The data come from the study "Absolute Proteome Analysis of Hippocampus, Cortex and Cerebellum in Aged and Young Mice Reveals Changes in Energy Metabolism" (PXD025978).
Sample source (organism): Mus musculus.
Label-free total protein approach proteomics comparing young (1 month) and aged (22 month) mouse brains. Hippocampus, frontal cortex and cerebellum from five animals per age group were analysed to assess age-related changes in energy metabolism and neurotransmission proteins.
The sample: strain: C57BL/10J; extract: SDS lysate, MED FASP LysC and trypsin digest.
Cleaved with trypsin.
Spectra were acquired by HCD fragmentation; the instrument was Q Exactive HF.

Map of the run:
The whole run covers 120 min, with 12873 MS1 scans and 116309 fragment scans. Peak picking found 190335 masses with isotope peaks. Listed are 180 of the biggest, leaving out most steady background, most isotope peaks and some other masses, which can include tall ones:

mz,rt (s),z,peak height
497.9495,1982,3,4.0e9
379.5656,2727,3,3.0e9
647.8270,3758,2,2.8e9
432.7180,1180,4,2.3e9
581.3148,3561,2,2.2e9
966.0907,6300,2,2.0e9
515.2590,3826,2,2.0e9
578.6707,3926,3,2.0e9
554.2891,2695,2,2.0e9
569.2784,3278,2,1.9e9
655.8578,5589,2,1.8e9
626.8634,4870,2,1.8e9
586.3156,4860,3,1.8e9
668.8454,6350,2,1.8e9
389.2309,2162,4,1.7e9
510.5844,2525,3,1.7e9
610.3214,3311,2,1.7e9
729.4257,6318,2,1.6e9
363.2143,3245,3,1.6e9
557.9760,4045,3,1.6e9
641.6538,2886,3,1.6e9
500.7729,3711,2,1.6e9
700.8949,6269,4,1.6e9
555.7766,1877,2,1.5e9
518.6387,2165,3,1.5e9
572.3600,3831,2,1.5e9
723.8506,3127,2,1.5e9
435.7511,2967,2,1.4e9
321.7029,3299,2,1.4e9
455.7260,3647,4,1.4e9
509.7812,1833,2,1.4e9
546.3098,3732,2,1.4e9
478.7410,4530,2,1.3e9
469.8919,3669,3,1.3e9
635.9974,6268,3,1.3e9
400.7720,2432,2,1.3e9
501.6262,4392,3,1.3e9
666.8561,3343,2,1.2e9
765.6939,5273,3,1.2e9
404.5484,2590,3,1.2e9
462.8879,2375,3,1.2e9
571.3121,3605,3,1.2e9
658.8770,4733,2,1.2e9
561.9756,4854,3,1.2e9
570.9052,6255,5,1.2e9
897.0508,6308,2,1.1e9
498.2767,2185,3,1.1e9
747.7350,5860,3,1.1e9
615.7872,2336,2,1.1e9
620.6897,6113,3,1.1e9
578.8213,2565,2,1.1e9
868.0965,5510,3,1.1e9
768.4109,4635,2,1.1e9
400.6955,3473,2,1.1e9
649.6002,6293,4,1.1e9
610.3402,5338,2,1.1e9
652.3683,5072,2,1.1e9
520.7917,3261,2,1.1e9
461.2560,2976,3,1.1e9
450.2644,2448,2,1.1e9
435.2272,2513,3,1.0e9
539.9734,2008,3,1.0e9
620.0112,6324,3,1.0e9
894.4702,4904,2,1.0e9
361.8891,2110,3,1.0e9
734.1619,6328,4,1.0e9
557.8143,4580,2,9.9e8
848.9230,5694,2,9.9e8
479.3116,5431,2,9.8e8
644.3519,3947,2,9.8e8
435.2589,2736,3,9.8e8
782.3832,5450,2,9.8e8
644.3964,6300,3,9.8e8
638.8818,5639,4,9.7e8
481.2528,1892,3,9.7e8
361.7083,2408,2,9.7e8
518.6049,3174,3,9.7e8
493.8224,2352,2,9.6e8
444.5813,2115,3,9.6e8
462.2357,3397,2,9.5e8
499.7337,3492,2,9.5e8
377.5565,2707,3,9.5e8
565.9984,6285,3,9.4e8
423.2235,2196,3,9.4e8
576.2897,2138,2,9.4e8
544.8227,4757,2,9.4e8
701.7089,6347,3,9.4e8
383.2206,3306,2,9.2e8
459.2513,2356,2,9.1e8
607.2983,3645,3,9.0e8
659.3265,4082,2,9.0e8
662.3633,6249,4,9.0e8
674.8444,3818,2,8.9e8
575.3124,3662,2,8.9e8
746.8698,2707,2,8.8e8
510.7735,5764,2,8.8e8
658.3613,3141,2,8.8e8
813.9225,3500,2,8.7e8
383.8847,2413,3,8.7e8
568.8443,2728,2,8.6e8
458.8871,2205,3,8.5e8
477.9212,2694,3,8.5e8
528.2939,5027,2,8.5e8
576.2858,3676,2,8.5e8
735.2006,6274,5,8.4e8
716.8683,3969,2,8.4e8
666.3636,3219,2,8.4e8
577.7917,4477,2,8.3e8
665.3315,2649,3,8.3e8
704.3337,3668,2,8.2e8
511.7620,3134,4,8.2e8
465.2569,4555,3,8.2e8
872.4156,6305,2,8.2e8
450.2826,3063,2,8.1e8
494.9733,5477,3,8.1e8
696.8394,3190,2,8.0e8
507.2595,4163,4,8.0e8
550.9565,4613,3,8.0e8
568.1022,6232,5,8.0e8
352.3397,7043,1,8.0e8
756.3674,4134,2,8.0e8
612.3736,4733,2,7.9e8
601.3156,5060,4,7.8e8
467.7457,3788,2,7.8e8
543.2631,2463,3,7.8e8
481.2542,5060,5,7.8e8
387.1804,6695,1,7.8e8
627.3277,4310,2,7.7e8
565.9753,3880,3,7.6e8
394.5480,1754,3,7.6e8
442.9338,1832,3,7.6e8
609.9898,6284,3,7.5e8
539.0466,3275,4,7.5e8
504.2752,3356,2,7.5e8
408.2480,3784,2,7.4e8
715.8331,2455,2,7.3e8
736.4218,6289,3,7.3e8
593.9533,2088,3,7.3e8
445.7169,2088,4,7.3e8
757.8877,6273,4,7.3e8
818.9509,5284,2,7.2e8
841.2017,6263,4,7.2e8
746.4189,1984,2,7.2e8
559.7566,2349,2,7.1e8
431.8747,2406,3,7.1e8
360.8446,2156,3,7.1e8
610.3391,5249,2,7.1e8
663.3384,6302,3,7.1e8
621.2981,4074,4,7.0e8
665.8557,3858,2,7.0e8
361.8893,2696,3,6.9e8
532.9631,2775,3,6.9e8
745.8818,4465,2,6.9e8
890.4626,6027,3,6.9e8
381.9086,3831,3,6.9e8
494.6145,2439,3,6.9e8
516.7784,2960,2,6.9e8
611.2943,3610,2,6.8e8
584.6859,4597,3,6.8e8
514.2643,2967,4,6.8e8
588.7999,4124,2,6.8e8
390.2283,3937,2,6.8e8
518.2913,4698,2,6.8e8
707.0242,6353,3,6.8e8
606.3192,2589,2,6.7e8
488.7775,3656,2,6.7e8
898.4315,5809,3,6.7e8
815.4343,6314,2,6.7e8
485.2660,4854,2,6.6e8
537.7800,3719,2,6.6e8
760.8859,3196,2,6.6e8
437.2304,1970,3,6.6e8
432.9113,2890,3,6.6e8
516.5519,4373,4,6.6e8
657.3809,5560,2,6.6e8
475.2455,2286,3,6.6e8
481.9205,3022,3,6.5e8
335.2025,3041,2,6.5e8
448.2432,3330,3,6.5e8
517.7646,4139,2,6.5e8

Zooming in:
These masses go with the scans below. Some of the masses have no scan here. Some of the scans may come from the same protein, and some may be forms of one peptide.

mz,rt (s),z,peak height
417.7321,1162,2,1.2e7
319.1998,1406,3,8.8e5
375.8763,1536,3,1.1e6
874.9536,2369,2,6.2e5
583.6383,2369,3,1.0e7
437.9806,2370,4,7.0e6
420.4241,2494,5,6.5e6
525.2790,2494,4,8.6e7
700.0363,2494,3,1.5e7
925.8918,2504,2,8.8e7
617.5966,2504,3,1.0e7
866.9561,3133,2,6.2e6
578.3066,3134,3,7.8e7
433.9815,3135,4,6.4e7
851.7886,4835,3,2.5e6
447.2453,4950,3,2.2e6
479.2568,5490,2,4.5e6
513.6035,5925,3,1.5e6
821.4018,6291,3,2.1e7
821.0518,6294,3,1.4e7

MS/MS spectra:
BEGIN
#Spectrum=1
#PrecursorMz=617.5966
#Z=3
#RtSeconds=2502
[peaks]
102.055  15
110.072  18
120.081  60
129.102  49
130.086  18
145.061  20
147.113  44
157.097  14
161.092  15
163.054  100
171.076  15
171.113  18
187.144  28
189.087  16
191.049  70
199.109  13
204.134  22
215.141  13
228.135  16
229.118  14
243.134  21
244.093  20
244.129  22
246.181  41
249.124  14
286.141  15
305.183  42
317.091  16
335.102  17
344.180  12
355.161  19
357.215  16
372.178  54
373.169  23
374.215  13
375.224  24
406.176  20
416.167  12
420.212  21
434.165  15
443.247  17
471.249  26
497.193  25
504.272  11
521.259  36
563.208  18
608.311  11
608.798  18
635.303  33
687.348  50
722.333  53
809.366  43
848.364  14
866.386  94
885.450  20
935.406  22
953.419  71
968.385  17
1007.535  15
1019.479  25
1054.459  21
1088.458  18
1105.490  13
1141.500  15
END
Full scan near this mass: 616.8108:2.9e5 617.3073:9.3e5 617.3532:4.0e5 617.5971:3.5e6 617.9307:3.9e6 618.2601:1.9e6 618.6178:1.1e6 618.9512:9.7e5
Fragment annotation:
| m/z | ion |
|---|---|
| 102.055 | imm E |
| 120.081 | imm F |
| 129.102 | y1-H2O+ |
| 130.086 | y1-NH3+ |
| 145.061 | int SG |
| 147.113 | y1+ |
| 157.097 | int GV |
| 161.092 | int ST-CO |
| 163.054 | a2+ |
| 171.076 | int ST-H2O |
| 189.087 | int ST |
| 191.049 | b2+ |
| 204.134 | y2+ |
| 229.118 | int VE |
| 244.129 | int SGV |
| 286.141 | int GVE |
| 305.183 | y3+ |
| 317.091 | b4-H2O+ |
| 335.102 | b4+ |
| 420.212 | y4+ |
| 521.259 | y5+ |
| 563.208 | b6+ |
| 635.303 | y6+ |
| 722.333 | y7+ |
| 809.366 | y8+ |
| 866.386 | y9+ |
| 935.406 | y10-H2O+ |
| 953.419 | y10+ |
| 1054.459 | y11+ |
| 1141.500 | y12+ |
Ranked matches:
- SCSGVEFSTSGSSNTDTGK (0.99)

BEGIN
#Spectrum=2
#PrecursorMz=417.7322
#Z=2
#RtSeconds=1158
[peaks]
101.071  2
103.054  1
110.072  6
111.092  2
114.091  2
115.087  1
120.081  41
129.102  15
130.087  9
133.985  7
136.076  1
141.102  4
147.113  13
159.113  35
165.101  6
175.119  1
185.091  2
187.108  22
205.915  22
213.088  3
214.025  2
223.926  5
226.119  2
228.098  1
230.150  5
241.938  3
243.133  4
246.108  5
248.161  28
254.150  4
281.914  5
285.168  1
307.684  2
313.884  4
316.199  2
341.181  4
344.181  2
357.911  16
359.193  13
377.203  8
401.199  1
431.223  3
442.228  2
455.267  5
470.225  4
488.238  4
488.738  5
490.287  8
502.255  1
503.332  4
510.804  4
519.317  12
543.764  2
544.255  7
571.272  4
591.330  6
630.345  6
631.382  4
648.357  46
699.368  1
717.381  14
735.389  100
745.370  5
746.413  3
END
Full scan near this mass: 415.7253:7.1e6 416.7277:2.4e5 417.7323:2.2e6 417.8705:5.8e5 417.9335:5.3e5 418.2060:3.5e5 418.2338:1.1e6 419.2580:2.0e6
Fragment annotation:
| m/z | ion |
|---|---|
| 129.102 | y1-H2O+ |
| 130.087 | y1-NH3+ |
| 147.113 | y1+ |
| 159.113 | a2+ |
| 187.108 | b2+ |
| 226.119 | b3-H2O+ |
| 228.098 | int SGT-H2O |
| 230.150 | y2-H2O+ |
| 243.133 | int LE |
| 246.108 | int SGT |
| 248.161 | y2+ |
| 344.181 | int TLE |
| 359.193 | y3-H2O+ |
| 377.203 | y3+ |
| 490.287 | y4+ |
| 591.330 | y5+ |
| 630.345 | y6-H2O+ |
| 648.357 | y6+ |
| 717.381 | y7-H2O+ |
| 735.389 | y7+ |
Ranked matches:
- VSGTLETK (0.99)

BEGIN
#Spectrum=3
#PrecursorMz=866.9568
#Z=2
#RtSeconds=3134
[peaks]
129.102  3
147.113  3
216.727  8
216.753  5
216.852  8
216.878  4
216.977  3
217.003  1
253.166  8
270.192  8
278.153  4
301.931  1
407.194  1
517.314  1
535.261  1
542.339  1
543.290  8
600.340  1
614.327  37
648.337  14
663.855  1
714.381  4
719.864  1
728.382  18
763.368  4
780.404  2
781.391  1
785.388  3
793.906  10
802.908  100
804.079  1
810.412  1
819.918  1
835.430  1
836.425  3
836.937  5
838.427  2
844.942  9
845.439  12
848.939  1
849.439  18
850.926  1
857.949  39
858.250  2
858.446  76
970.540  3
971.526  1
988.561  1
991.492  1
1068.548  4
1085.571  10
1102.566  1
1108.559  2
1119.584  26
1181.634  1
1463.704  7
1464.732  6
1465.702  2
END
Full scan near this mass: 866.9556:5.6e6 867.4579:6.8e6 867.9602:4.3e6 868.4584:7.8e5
Fragment annotation:
| m/z | ion |
|---|---|
| 129.102 | y1-H2O+ |
| 147.113 | y1+ |
| 253.166 | b2-NH3+ |
| 270.192 | b2+ |
| 278.153 | y2+ |
| 407.194 | y3+ |
| 535.261 | y4+ |
| 543.290 | b10++ |
| 614.327 | b6+ |
| 648.337 | y5+ |
| 663.855 | b12++ |
| 719.864 | b13-NH3++ |
| 728.382 | b13++ |
| 763.368 | y6+ |
| 785.388 | b14-NH3++ |
| 793.906 | b14++ |
| 810.412 | y14++ |
| 857.949 | precursor-H2O++ |
| 858.446 | precursor-NH3++ |
| 970.540 | b9+ |
| 1068.548 | b10-NH3+ |
| 1085.571 | b10+ |
| 1102.566 | y9-NH3+ |
| 1119.584 | y9+ |
| 1181.634 | b11-NH3+ |
| 1463.704 | y13+ |
Ranked matches:
- LRGTADVTRDLQEMK (0.99)

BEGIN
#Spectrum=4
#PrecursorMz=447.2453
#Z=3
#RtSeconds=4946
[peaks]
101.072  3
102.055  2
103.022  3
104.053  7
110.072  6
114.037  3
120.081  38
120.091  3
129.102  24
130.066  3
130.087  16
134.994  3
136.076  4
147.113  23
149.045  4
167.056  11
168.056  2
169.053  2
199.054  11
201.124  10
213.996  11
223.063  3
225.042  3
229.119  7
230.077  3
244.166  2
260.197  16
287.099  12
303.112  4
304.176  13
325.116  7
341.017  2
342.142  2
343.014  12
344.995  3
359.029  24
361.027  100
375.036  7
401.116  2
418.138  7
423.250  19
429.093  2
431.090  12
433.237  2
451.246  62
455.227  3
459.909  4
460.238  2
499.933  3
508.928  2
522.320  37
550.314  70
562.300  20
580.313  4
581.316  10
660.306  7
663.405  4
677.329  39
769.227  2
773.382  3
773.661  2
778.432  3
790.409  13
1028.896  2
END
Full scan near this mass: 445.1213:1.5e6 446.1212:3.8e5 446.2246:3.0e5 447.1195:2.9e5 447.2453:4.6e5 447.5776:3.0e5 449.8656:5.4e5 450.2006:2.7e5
Fragment annotation:
| m/z | ion |
|---|---|
| 104.053 | imm M |
| 120.081 | imm F |
| 129.102 | y1-H2O+ |
| 130.087 | y1-NH3+ |
| 147.113 | y1+ |
| 201.124 | int LD-CO |
| 229.119 | int LD |
| 230.077 | int DN |
| 260.197 | y2+ |
| 287.099 | int DNG |
| 303.112 | int NGM |
| 304.176 | b2+ |
| 418.138 | int DNGM |
| 423.250 | a3+ |
| 433.237 | b3-H2O+ |
| 451.246 | b3+ |
| 522.320 | a4+ |
| 550.314 | b4+ |
| 562.300 | y5+ |
| 660.306 | y6-NH3+ |
| 663.405 | b5+ |
| 677.329 | y6+ |
| 773.382 | y7-NH3+ |
| 778.432 | b6+ |
| 790.409 | y7+ |
Ranked matches:
- RFFVLDNGMLK (0.99)

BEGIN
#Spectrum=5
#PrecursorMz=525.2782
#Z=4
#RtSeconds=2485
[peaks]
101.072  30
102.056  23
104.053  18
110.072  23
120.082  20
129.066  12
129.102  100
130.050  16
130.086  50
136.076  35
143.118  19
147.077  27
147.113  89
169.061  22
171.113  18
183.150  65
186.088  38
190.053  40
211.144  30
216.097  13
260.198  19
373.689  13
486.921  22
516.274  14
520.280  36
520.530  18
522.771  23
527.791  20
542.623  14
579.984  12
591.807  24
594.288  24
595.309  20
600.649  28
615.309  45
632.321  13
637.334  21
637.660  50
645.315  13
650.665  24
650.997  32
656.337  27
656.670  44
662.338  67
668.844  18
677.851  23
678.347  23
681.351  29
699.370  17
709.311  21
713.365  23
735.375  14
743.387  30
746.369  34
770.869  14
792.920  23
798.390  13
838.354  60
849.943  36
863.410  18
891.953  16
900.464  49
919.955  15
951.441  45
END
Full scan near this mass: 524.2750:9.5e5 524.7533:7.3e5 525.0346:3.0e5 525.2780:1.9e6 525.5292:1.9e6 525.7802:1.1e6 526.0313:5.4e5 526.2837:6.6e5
Fragment annotation:
| m/z | ion |
|---|---|
| 101.072 | imm Q |
| 102.056 | imm E |
| 104.053 | imm M |
| 110.072 | imm H |
| 120.082 | imm F |
| 129.102 | y1-H2O+ |
| 130.086 | y1-NH3+ |
| 143.118 | a2+ |
| 147.113 | y1+ |
| 171.113 | b2+ |
| 260.198 | y2+ |
| 600.649 | y15+++ |
| 615.309 | y10++ |
| 662.338 | y17+++ |
| 743.387 | y12++ |
| 792.920 | y13++ |
| 849.943 | y14++ |
| 891.953 | y15-NH3++ |
| 900.464 | y15++ |
| 919.955 | b16++ |
Ranked matches:
- IGQTNVQKPDRHEGFMLK (0.99)

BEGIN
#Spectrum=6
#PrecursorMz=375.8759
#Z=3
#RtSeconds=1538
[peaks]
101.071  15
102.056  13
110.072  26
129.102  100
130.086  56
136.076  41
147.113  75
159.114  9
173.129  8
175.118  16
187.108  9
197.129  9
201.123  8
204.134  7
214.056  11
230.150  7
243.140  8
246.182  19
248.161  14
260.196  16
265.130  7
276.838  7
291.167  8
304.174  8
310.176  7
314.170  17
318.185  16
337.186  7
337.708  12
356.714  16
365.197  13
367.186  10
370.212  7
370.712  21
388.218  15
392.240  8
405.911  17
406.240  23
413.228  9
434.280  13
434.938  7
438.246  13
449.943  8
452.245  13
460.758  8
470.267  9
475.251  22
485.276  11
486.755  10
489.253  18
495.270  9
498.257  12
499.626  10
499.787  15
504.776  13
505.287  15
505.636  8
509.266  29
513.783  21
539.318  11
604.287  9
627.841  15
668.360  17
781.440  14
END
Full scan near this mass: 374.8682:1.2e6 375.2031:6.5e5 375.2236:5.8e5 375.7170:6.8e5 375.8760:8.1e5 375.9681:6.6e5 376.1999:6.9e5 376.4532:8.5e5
Relative to scan 2, the neutral mass is about 291.16 Da heavier. Shared peaks include that scan's b2+ and y1+. Moved by the same mass: that scan's y2+ to 539.318 (y4+ here), y3+ to 668.360 (y5+ here), y4+ to 781.440 (y6+ here).
Fragment annotation:
| m/z | ion |
|---|---|
| 102.056 | imm E |
| 129.102 | y1-H2O+ |
| 130.086 | y1-NH3+ |
| 136.076 | imm Y |
| 147.113 | y1+ |
| 159.114 | a2+ |
| 187.108 | b2+ |
| 310.176 | y2+ |
| 470.267 | y8++ |
| 504.776 | y9-H2O++ |
| 513.783 | y9++ |
| 539.318 | y4+ |
| 668.360 | y5+ |
| 781.440 | y6+ |
Ranked matches:
- VSGTLETKYK (0.99)

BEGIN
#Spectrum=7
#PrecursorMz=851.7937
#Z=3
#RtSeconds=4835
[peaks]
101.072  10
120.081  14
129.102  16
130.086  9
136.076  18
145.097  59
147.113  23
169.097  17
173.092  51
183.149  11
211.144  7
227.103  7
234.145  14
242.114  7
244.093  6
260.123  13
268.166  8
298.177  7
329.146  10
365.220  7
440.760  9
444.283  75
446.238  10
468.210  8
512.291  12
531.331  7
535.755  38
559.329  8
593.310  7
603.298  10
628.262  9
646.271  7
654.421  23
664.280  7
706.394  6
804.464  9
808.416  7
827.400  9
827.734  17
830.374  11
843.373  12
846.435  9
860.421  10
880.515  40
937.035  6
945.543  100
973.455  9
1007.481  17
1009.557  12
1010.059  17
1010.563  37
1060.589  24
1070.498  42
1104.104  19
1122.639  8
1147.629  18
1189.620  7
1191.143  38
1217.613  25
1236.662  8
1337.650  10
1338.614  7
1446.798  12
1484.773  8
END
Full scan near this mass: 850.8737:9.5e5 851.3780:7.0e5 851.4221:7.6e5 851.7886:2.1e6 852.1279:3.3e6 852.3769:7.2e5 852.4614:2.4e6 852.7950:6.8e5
Fragment annotation:
| m/z | ion |
|---|---|
| 101.072 | imm Q |
| 129.102 | y1-H2O+ |
| 130.086 | y1-NH3+ |
| 145.097 | a2+ |
| 147.113 | y1+ |
| 173.092 | b2+ |
| 183.149 | int PI-CO |
| 211.144 | int PI |
| 227.103 | int EP |
| 234.145 | y2+ |
| 242.114 | b3-H2O+ |
| 260.123 | b3+ |
| 298.177 | int PLS |
| 329.146 | b4-H2O+ |
| 440.760 | y8++ |
| 444.283 | y4+ |
| 646.271 | b7-H2O+ |
| 654.421 | y6+ |
| 664.280 | b7+ |
| 880.515 | y8+ |
| 937.035 | y17-NH3++ |
| 945.543 | y17++ |
| 1009.557 | y9+ |
| 1010.059 | y18++ |
| 1010.563 | y18++ 13C |
| 1060.589 | y19++ |
| 1104.104 | y20++ |
| 1122.639 | y10+ |
| 1147.629 | y21++ |
| 1191.143 | y22++ |
Ranked matches:
- TASSSTEPSVSRQLLEPEPIPLSK (0.90)
Probably co-isolated: LTRESGTDFPIPAVPPGTDPETEK (3+, m/z 852.10): y5+ 603.298, y9+ 973.455, b9+ 1007.481, y10+ 1070.498, b11+ 1217.613, b14+ 1484.773

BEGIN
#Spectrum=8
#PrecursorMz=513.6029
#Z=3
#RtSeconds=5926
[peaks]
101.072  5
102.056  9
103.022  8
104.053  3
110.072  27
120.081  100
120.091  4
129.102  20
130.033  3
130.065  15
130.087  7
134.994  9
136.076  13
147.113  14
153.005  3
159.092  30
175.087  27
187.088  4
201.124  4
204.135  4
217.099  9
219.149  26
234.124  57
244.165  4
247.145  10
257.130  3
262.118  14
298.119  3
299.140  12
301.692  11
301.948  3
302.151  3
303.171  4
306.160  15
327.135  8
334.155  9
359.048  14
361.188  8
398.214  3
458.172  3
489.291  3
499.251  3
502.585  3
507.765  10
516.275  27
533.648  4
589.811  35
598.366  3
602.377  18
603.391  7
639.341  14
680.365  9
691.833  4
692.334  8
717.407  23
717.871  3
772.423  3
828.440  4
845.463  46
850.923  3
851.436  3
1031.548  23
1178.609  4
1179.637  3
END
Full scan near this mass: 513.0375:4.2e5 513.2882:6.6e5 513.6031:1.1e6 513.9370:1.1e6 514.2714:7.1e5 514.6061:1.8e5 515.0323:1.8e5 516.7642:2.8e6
Fragment annotation:
| m/z | ion |
|---|---|
| 101.072 | imm Q |
| 120.081 | imm F |
| 129.102 | y1-H2O+ |
| 130.087 | y1-NH3+ |
| 147.113 | y1+ |
| 159.092 | imm W |
| 219.149 | int FV-CO |
| 234.124 | a2+ |
| 247.145 | int FV |
| 262.118 | b2+ |
| 301.692 | y4++ |
| 306.160 | int FW-CO |
| 334.155 | int FW |
| 361.188 | b3+ |
| 489.291 | y3+ |
| 507.765 | y7-NH3++ |
| 516.275 | y7++ |
| 589.811 | y8++ |
| 602.377 | y4+ |
| 639.341 | y9++ |
| 717.407 | y5+ |
| 828.440 | y6-NH3+ |
| 845.463 | y6+ |
| 1031.548 | y7+ |
| 1178.609 | y8+ |
Ranked matches:
- NFVFWQDIRWK (0.99)

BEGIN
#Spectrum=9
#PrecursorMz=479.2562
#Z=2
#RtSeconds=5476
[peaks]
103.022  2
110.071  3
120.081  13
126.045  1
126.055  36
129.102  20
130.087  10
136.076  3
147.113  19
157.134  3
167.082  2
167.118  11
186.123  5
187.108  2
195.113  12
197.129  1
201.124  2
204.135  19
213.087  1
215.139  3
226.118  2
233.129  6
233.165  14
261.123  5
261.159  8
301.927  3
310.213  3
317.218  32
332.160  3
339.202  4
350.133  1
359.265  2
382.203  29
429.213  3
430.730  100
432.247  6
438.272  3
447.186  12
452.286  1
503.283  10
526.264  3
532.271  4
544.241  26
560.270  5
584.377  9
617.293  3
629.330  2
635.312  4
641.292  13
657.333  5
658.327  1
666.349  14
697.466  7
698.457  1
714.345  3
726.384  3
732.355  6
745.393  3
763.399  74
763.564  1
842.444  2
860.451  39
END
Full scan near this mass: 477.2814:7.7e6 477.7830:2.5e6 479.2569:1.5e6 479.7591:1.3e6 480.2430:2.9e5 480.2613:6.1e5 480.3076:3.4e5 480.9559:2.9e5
Fragment annotation:
| m/z | ion |
|---|---|
| 129.102 | y1-H2O+ |
| 130.087 | y1-NH3+ |
| 136.076 | imm Y |
| 147.113 | y1+ |
| 167.118 | a2+ |
| 186.123 | y2-H2O+ |
| 187.108 | y2-NH3+ |
| 195.113 | b2+ |
| 204.135 | y2+ |
| 233.129 | int PY-CO |
| 261.123 | int PY |
| 317.218 | y3+ |
| 332.160 | int PYA |
| 350.133 | int YAD |
| 382.203 | y7++ |
| 429.213 | int PPYA |
| 430.730 | y8++ |
| 432.247 | y4+ |
| 447.186 | int PYAD |
| 503.283 | y5+ |
| 526.264 | b5+ |
| 544.241 | int PPYAD |
| 560.270 | int PYADL |
| 617.293 | int PYADLG |
| 641.292 | b6+ |
| 666.349 | y6+ |
| 745.393 | y7-H2O+ |
| 763.399 | y7+ |
| 842.444 | y8-H2O+ |
| 860.451 | y8+ |
Ranked matches:
- PPPYADLGK (0.99)

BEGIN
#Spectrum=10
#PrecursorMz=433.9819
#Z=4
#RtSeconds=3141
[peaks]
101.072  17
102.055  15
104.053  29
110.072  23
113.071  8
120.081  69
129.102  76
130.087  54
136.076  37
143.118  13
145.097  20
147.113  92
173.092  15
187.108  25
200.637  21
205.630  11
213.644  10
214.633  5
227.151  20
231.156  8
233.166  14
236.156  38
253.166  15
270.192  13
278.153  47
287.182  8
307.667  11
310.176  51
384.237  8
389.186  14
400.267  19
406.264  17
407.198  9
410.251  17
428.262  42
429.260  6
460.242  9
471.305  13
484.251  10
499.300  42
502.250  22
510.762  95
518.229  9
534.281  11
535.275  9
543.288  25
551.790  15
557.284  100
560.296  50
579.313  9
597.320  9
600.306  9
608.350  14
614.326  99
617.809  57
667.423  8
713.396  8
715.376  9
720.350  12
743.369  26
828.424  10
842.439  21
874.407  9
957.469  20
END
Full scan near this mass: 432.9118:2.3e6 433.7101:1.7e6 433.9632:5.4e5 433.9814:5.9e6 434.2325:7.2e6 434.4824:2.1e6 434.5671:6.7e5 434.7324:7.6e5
The same neutral mass as scan 3, in a different charge state and at about the same time. Recurring here: scan 3's b2+, b6+, b10++, y1+, y2+ and y3+.
Fragment annotation:
| m/z | ion |
|---|---|
| 101.072 | imm Q |
| 102.055 | imm E |
| 104.053 | imm M |
| 129.102 | y1-H2O+ |
| 130.087 | y1-NH3+ |
| 145.097 | int TA-CO |
| 147.113 | y1+ |
| 173.092 | int TA |
| 205.630 | b4-H2O++ |
| 214.633 | b4++ |
| 253.166 | b2-NH3+ |
| 270.192 | b2+ |
| 278.153 | y2+ |
| 307.667 | b6++ |
| 389.186 | y3-H2O+ |
| 400.267 | a4+ |
| 407.198 | y3+ |
| 410.251 | b4-H2O+ |
| 428.262 | b4+ |
| 460.242 | y7++ |
| 471.305 | a5+ |
| 499.300 | b5+ |
| 502.250 | y8-NH3++ |
| 510.762 | y8++ |
| 518.229 | y4-NH3+ |
| 534.281 | b10-H2O++ |
| 543.288 | b10++ |
| 560.296 | y9++ |
| 614.326 | b6+ |
| 617.809 | y10++ |
| 713.396 | b7+ |
Ranked matches:
- LRGTADVTRDLQEMK (0.99)

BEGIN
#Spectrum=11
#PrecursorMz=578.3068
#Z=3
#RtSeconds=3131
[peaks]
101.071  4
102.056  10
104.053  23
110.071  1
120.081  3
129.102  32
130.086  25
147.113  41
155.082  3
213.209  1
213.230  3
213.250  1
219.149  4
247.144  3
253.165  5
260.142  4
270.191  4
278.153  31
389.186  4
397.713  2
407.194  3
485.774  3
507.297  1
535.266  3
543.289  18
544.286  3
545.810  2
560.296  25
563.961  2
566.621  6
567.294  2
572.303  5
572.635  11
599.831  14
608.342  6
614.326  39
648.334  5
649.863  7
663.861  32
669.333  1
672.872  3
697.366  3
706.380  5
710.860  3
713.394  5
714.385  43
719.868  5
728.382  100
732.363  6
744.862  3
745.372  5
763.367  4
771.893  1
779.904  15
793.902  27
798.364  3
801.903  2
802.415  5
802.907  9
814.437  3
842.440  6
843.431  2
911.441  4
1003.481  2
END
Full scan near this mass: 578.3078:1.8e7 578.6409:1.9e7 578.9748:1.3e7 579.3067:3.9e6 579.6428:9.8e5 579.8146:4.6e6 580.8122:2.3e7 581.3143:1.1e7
The same neutral mass as scan 10, in a different charge state and at about the same time. The peaks in common include scan 10's b2+, b6+, b7+, b10++, y1+, y2+, y3+ and y9++.
Fragment annotation:
| m/z | ion |
|---|---|
| 101.071 | imm Q |
| 102.056 | imm E |
| 104.053 | imm M |
| 129.102 | y1-H2O+ |
| 130.086 | y1-NH3+ |
| 147.113 | y1+ |
| 253.165 | b2-NH3+ |
| 260.142 | y2-H2O+ |
| 270.191 | b2+ |
| 278.153 | y2+ |
| 389.186 | y3-H2O+ |
| 407.194 | y3+ |
| 485.774 | b9++ |
| 543.289 | b10++ |
| 560.296 | y9++ |
| 572.303 | precursor-H2O+++ |
| 572.635 | precursor-NH3+++ |
| 599.831 | b11++ |
| 614.326 | b6+ |
| 648.334 | y5+ |
| 663.861 | b12++ |
| 713.394 | b7+ |
| 719.868 | b13-NH3++ |
| 728.382 | b13++ |
| 732.363 | y13++ |
| 763.367 | y6+ |
| 793.902 | b14++ |
| 801.903 | y14-NH3++ |
| 814.437 | b8+ |
| 1003.481 | y8-NH3+ |
Ranked matches:
- LRGTADVTRDLQEMK (0.99)

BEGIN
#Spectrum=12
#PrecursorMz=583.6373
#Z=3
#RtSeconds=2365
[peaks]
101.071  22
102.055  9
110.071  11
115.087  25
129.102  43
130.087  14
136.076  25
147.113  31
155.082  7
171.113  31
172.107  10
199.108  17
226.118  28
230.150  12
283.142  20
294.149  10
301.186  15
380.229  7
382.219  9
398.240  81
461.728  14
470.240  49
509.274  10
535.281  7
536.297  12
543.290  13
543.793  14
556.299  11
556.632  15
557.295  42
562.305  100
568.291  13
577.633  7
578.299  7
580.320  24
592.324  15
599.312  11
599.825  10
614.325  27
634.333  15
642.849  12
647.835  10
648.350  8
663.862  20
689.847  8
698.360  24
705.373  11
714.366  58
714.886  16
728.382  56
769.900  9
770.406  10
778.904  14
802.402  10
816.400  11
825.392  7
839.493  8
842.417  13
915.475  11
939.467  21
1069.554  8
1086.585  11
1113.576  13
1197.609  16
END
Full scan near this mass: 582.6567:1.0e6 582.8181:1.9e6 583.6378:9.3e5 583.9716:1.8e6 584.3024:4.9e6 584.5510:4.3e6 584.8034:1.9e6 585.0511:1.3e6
Compared with scan 3, the neutral mass is about 15.99 Da heavier. Recurring here: scan 3's b6+, b10++, b12++, b13++ and y1+. Shifted by that mass: that scan's y2+ to 294.149.
Fragment annotation:
| m/z | ion |
|---|---|
| 101.071 | imm Q |
| 102.055 | imm E |
| 129.102 | y1-H2O+ |
| 130.087 | y1-NH3+ |
| 147.113 | y1+ |
| 230.150 | y2-CH4SO+ |
| 294.149 | y2+ |
| 536.297 | y9-CH4SO++ |
| 543.290 | b10++ |
| 543.793 | b10++ 13C |
| 562.305 | precursor-CH4SO+++ |
| 568.291 | y9++ |
| 577.633 | precursor-H2O+++ |
| 599.825 | b11++ |
| 614.325 | b6+ |
| 663.862 | b12++ |
| 728.382 | b13++ |
Ranked matches:
- LRGTADVTRDLQEM(ox)K (0.90)
Probably co-isolated: TPPQRPPPQGGPGQPQGMQPPGK (4+, m/z 584.30): b2+ 199.108, y3+ 301.186, y4+ 398.240, b5+ 580.320, y7+ 714.366, y8+ 842.417, y9+ 939.467, b11+ 1113.576

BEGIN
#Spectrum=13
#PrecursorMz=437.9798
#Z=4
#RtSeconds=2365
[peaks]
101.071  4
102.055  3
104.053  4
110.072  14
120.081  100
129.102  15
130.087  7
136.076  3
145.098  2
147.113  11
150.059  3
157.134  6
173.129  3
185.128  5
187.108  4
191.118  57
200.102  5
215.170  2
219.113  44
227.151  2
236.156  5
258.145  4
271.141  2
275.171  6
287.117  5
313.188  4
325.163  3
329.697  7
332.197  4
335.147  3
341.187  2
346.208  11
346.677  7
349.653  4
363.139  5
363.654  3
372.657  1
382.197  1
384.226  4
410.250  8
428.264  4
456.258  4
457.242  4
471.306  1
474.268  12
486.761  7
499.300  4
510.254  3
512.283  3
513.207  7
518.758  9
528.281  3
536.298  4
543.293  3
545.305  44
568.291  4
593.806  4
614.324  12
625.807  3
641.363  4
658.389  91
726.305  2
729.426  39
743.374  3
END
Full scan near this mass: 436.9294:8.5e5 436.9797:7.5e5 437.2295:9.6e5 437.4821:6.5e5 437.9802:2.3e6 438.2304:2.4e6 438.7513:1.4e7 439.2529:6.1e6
Same neutral mass as scan 12, at another charge and at about the same time. Recurring here: that scan's b6+, b10++, y1+ and y9++.
Fragment annotation:
| m/z | ion |
|---|---|
| 101.071 | imm Q |
| 102.055 | imm E |
| 104.053 | imm M |
| 129.102 | y1-H2O+ |
| 130.087 | y1-NH3+ |
| 147.113 | y1+ |
| 410.250 | b4-H2O+ |
| 428.264 | b4+ |
| 471.306 | a5+ |
| 486.761 | y8-CH4SO++ |
| 499.300 | b5+ |
| 510.254 | y8-NH3++ |
| 518.758 | y8++ |
| 536.298 | y9-CH4SO++ |
| 543.293 | b10++ |
| 568.291 | y9++ |
| 593.806 | y10-CH4SO++ |
| 614.324 | b6+ |
| 625.807 | y10++ |
Ranked matches:
- LRGTADVTRDLQEM(ox)K (0.90)

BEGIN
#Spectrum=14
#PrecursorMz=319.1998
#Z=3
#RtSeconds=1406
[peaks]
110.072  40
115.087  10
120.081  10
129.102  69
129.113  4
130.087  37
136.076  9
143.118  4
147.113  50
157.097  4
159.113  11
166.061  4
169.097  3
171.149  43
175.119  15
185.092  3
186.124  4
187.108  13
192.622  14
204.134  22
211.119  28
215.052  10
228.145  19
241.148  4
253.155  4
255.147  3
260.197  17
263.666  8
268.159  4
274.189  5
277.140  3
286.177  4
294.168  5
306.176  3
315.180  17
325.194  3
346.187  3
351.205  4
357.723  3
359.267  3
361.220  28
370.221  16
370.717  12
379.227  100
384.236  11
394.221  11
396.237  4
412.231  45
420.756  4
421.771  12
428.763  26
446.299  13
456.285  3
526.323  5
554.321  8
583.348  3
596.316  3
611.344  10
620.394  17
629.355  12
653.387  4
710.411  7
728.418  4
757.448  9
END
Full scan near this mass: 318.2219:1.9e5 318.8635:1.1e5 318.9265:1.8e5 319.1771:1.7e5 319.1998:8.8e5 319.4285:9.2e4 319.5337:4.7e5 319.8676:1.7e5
Fragment annotation:
| m/z | ion |
|---|---|
| 110.072 | imm H |
| 120.081 | imm F |
| 129.102 | y1-H2O+ |
| 129.113 | imm R |
| 130.087 | y1-NH3+ |
| 147.113 | y1+ |
| 171.149 | a2+ |
| 186.124 | y2-H2O+ |
| 187.108 | y2-NH3+ |
| 204.134 | y2+ |
| 253.155 | y6+++ |
| 286.177 | y7+++ |
| 294.168 | int HR |
| 351.205 | y3+ |
| 370.717 | y6-NH3++ |
| 379.227 | y6++ |
| 396.237 | b7-H2O++ |
| 428.763 | y7++ |
| 554.321 | int HRLF |
| 620.394 | y5+ |
| 757.448 | y6+ |
Ranked matches:
- VVHRLFGK (0.99)

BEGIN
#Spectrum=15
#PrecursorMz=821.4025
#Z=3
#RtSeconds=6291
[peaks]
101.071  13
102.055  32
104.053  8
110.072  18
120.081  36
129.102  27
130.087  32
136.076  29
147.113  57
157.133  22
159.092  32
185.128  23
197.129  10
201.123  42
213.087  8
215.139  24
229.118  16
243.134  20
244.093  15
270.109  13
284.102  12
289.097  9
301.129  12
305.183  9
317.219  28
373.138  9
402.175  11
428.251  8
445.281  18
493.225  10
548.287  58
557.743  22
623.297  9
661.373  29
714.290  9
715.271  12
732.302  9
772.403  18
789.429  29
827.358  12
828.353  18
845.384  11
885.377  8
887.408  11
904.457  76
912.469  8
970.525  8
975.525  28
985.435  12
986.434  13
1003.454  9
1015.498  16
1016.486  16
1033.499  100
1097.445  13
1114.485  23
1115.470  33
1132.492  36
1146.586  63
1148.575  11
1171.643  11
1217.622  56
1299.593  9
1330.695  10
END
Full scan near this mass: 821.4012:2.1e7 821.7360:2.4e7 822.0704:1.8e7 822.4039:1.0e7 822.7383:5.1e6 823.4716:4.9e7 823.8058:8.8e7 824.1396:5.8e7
Fragment annotation:
| m/z | ion |
|---|---|
| 101.071 | imm Q |
| 102.055 | imm E |
| 129.102 | y1-H2O+ |
| 130.087 | y1-NH3+ |
| 147.113 | y1+ |
| 157.133 | int IA-CO |
| 159.092 | imm W |
| 185.128 | int IA |
| 197.129 | int TL-H2O |
| 215.139 | int TL |
| 243.134 | int EI |
| 244.093 | int DQ |
| 284.102 | b2-NH3+ |
| 289.097 | int CQG |
| 301.129 | b2+ |
| 317.219 | y3+ |
| 373.138 | int EDQ |
| 402.175 | b3+ |
| 428.251 | y4-NH3+ |
| 445.281 | y4+ |
| 548.287 | y5+ |
| 661.373 | y6+ |
| 714.290 | b6-H2O+ |
| 715.271 | b6-NH3+ |
| 732.302 | b6+ |
| 772.403 | y7-NH3+ |
| 789.429 | y7+ |
| 828.353 | b7-NH3+ |
| 845.384 | b7+ |
| 885.377 | b8-NH3+ |
| 904.457 | y8+ |
| 985.435 | b9-H2O+ |
| 986.434 | b9-H2O+ 13C |
| 1003.454 | b9+ |
| 1015.498 | y9-H2O+ |
| 1033.499 | y9+ |
| 1114.485 | b10-H2O+ |
| 1115.470 | b10-NH3+ |
| 1132.492 | b10+ |
| 1146.586 | y10+ |
| 1217.622 | y11+ |
| 1299.593 | b12-NH3+ |
| 1330.695 | y12+ |
Ranked matches:
- WNTDNTLGTEIAIEDQICQGLK (0.99)

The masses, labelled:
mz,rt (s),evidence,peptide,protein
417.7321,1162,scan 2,VSGTLETK,Vdac2
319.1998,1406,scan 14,VVHRLFGK,Osbpl6
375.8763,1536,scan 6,VSGTLETKYK,Vdac2
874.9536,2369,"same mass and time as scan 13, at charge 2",LRGTADVTRDLQEM(ox)K,Slc2a1
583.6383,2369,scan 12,LRGTADVTRDLQEM(ox)K,Slc2a1
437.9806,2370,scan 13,LRGTADVTRDLQEM(ox)K,Slc2a1
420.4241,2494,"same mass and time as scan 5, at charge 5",IGQTNVQKPDRHEGFMLK,Osbpl6
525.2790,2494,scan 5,IGQTNVQKPDRHEGFMLK,Osbpl6
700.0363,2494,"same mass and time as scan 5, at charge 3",IGQTNVQKPDRHEGFMLK,Osbpl6
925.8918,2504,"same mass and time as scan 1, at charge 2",SCSGVEFSTSGSSNTDTGK,Vdac2
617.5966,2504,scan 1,SCSGVEFSTSGSSNTDTGK,Vdac2
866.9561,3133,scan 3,LRGTADVTRDLQEMK,Slc2a1
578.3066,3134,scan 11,LRGTADVTRDLQEMK,Slc2a1
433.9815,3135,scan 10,LRGTADVTRDLQEMK,Slc2a1
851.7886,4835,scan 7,TASSSTEPSVSRQLLEPEPIPLSK,Osbpl6
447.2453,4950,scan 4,RFFVLDNGMLK,Osbpl6
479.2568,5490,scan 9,PPPYADLGK,Vdac2
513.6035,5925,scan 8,NFVFWQDIRWK,Osbpl6
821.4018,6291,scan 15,WNTDNTLGTEIAIEDQICQGLK,Vdac2
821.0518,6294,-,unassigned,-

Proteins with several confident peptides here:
- Scans 1, 2, 6, 9 and 15: 5 peptides of Non-selective voltage-gated ion channel VDAC2 (Vdac2, Q60930). These scans cover residues 16-24, 47-75 and 87-108 of its 295 residues.
- Scans 4, 5, 7, 8 and 14: 5 peptides of Oxysterol-binding protein-related protein 6 (Osbpl6, Q8BXR9). These scans cover residues 42-65, 78-95, 107-117, 712-722 and 814-821 of its 959 residues.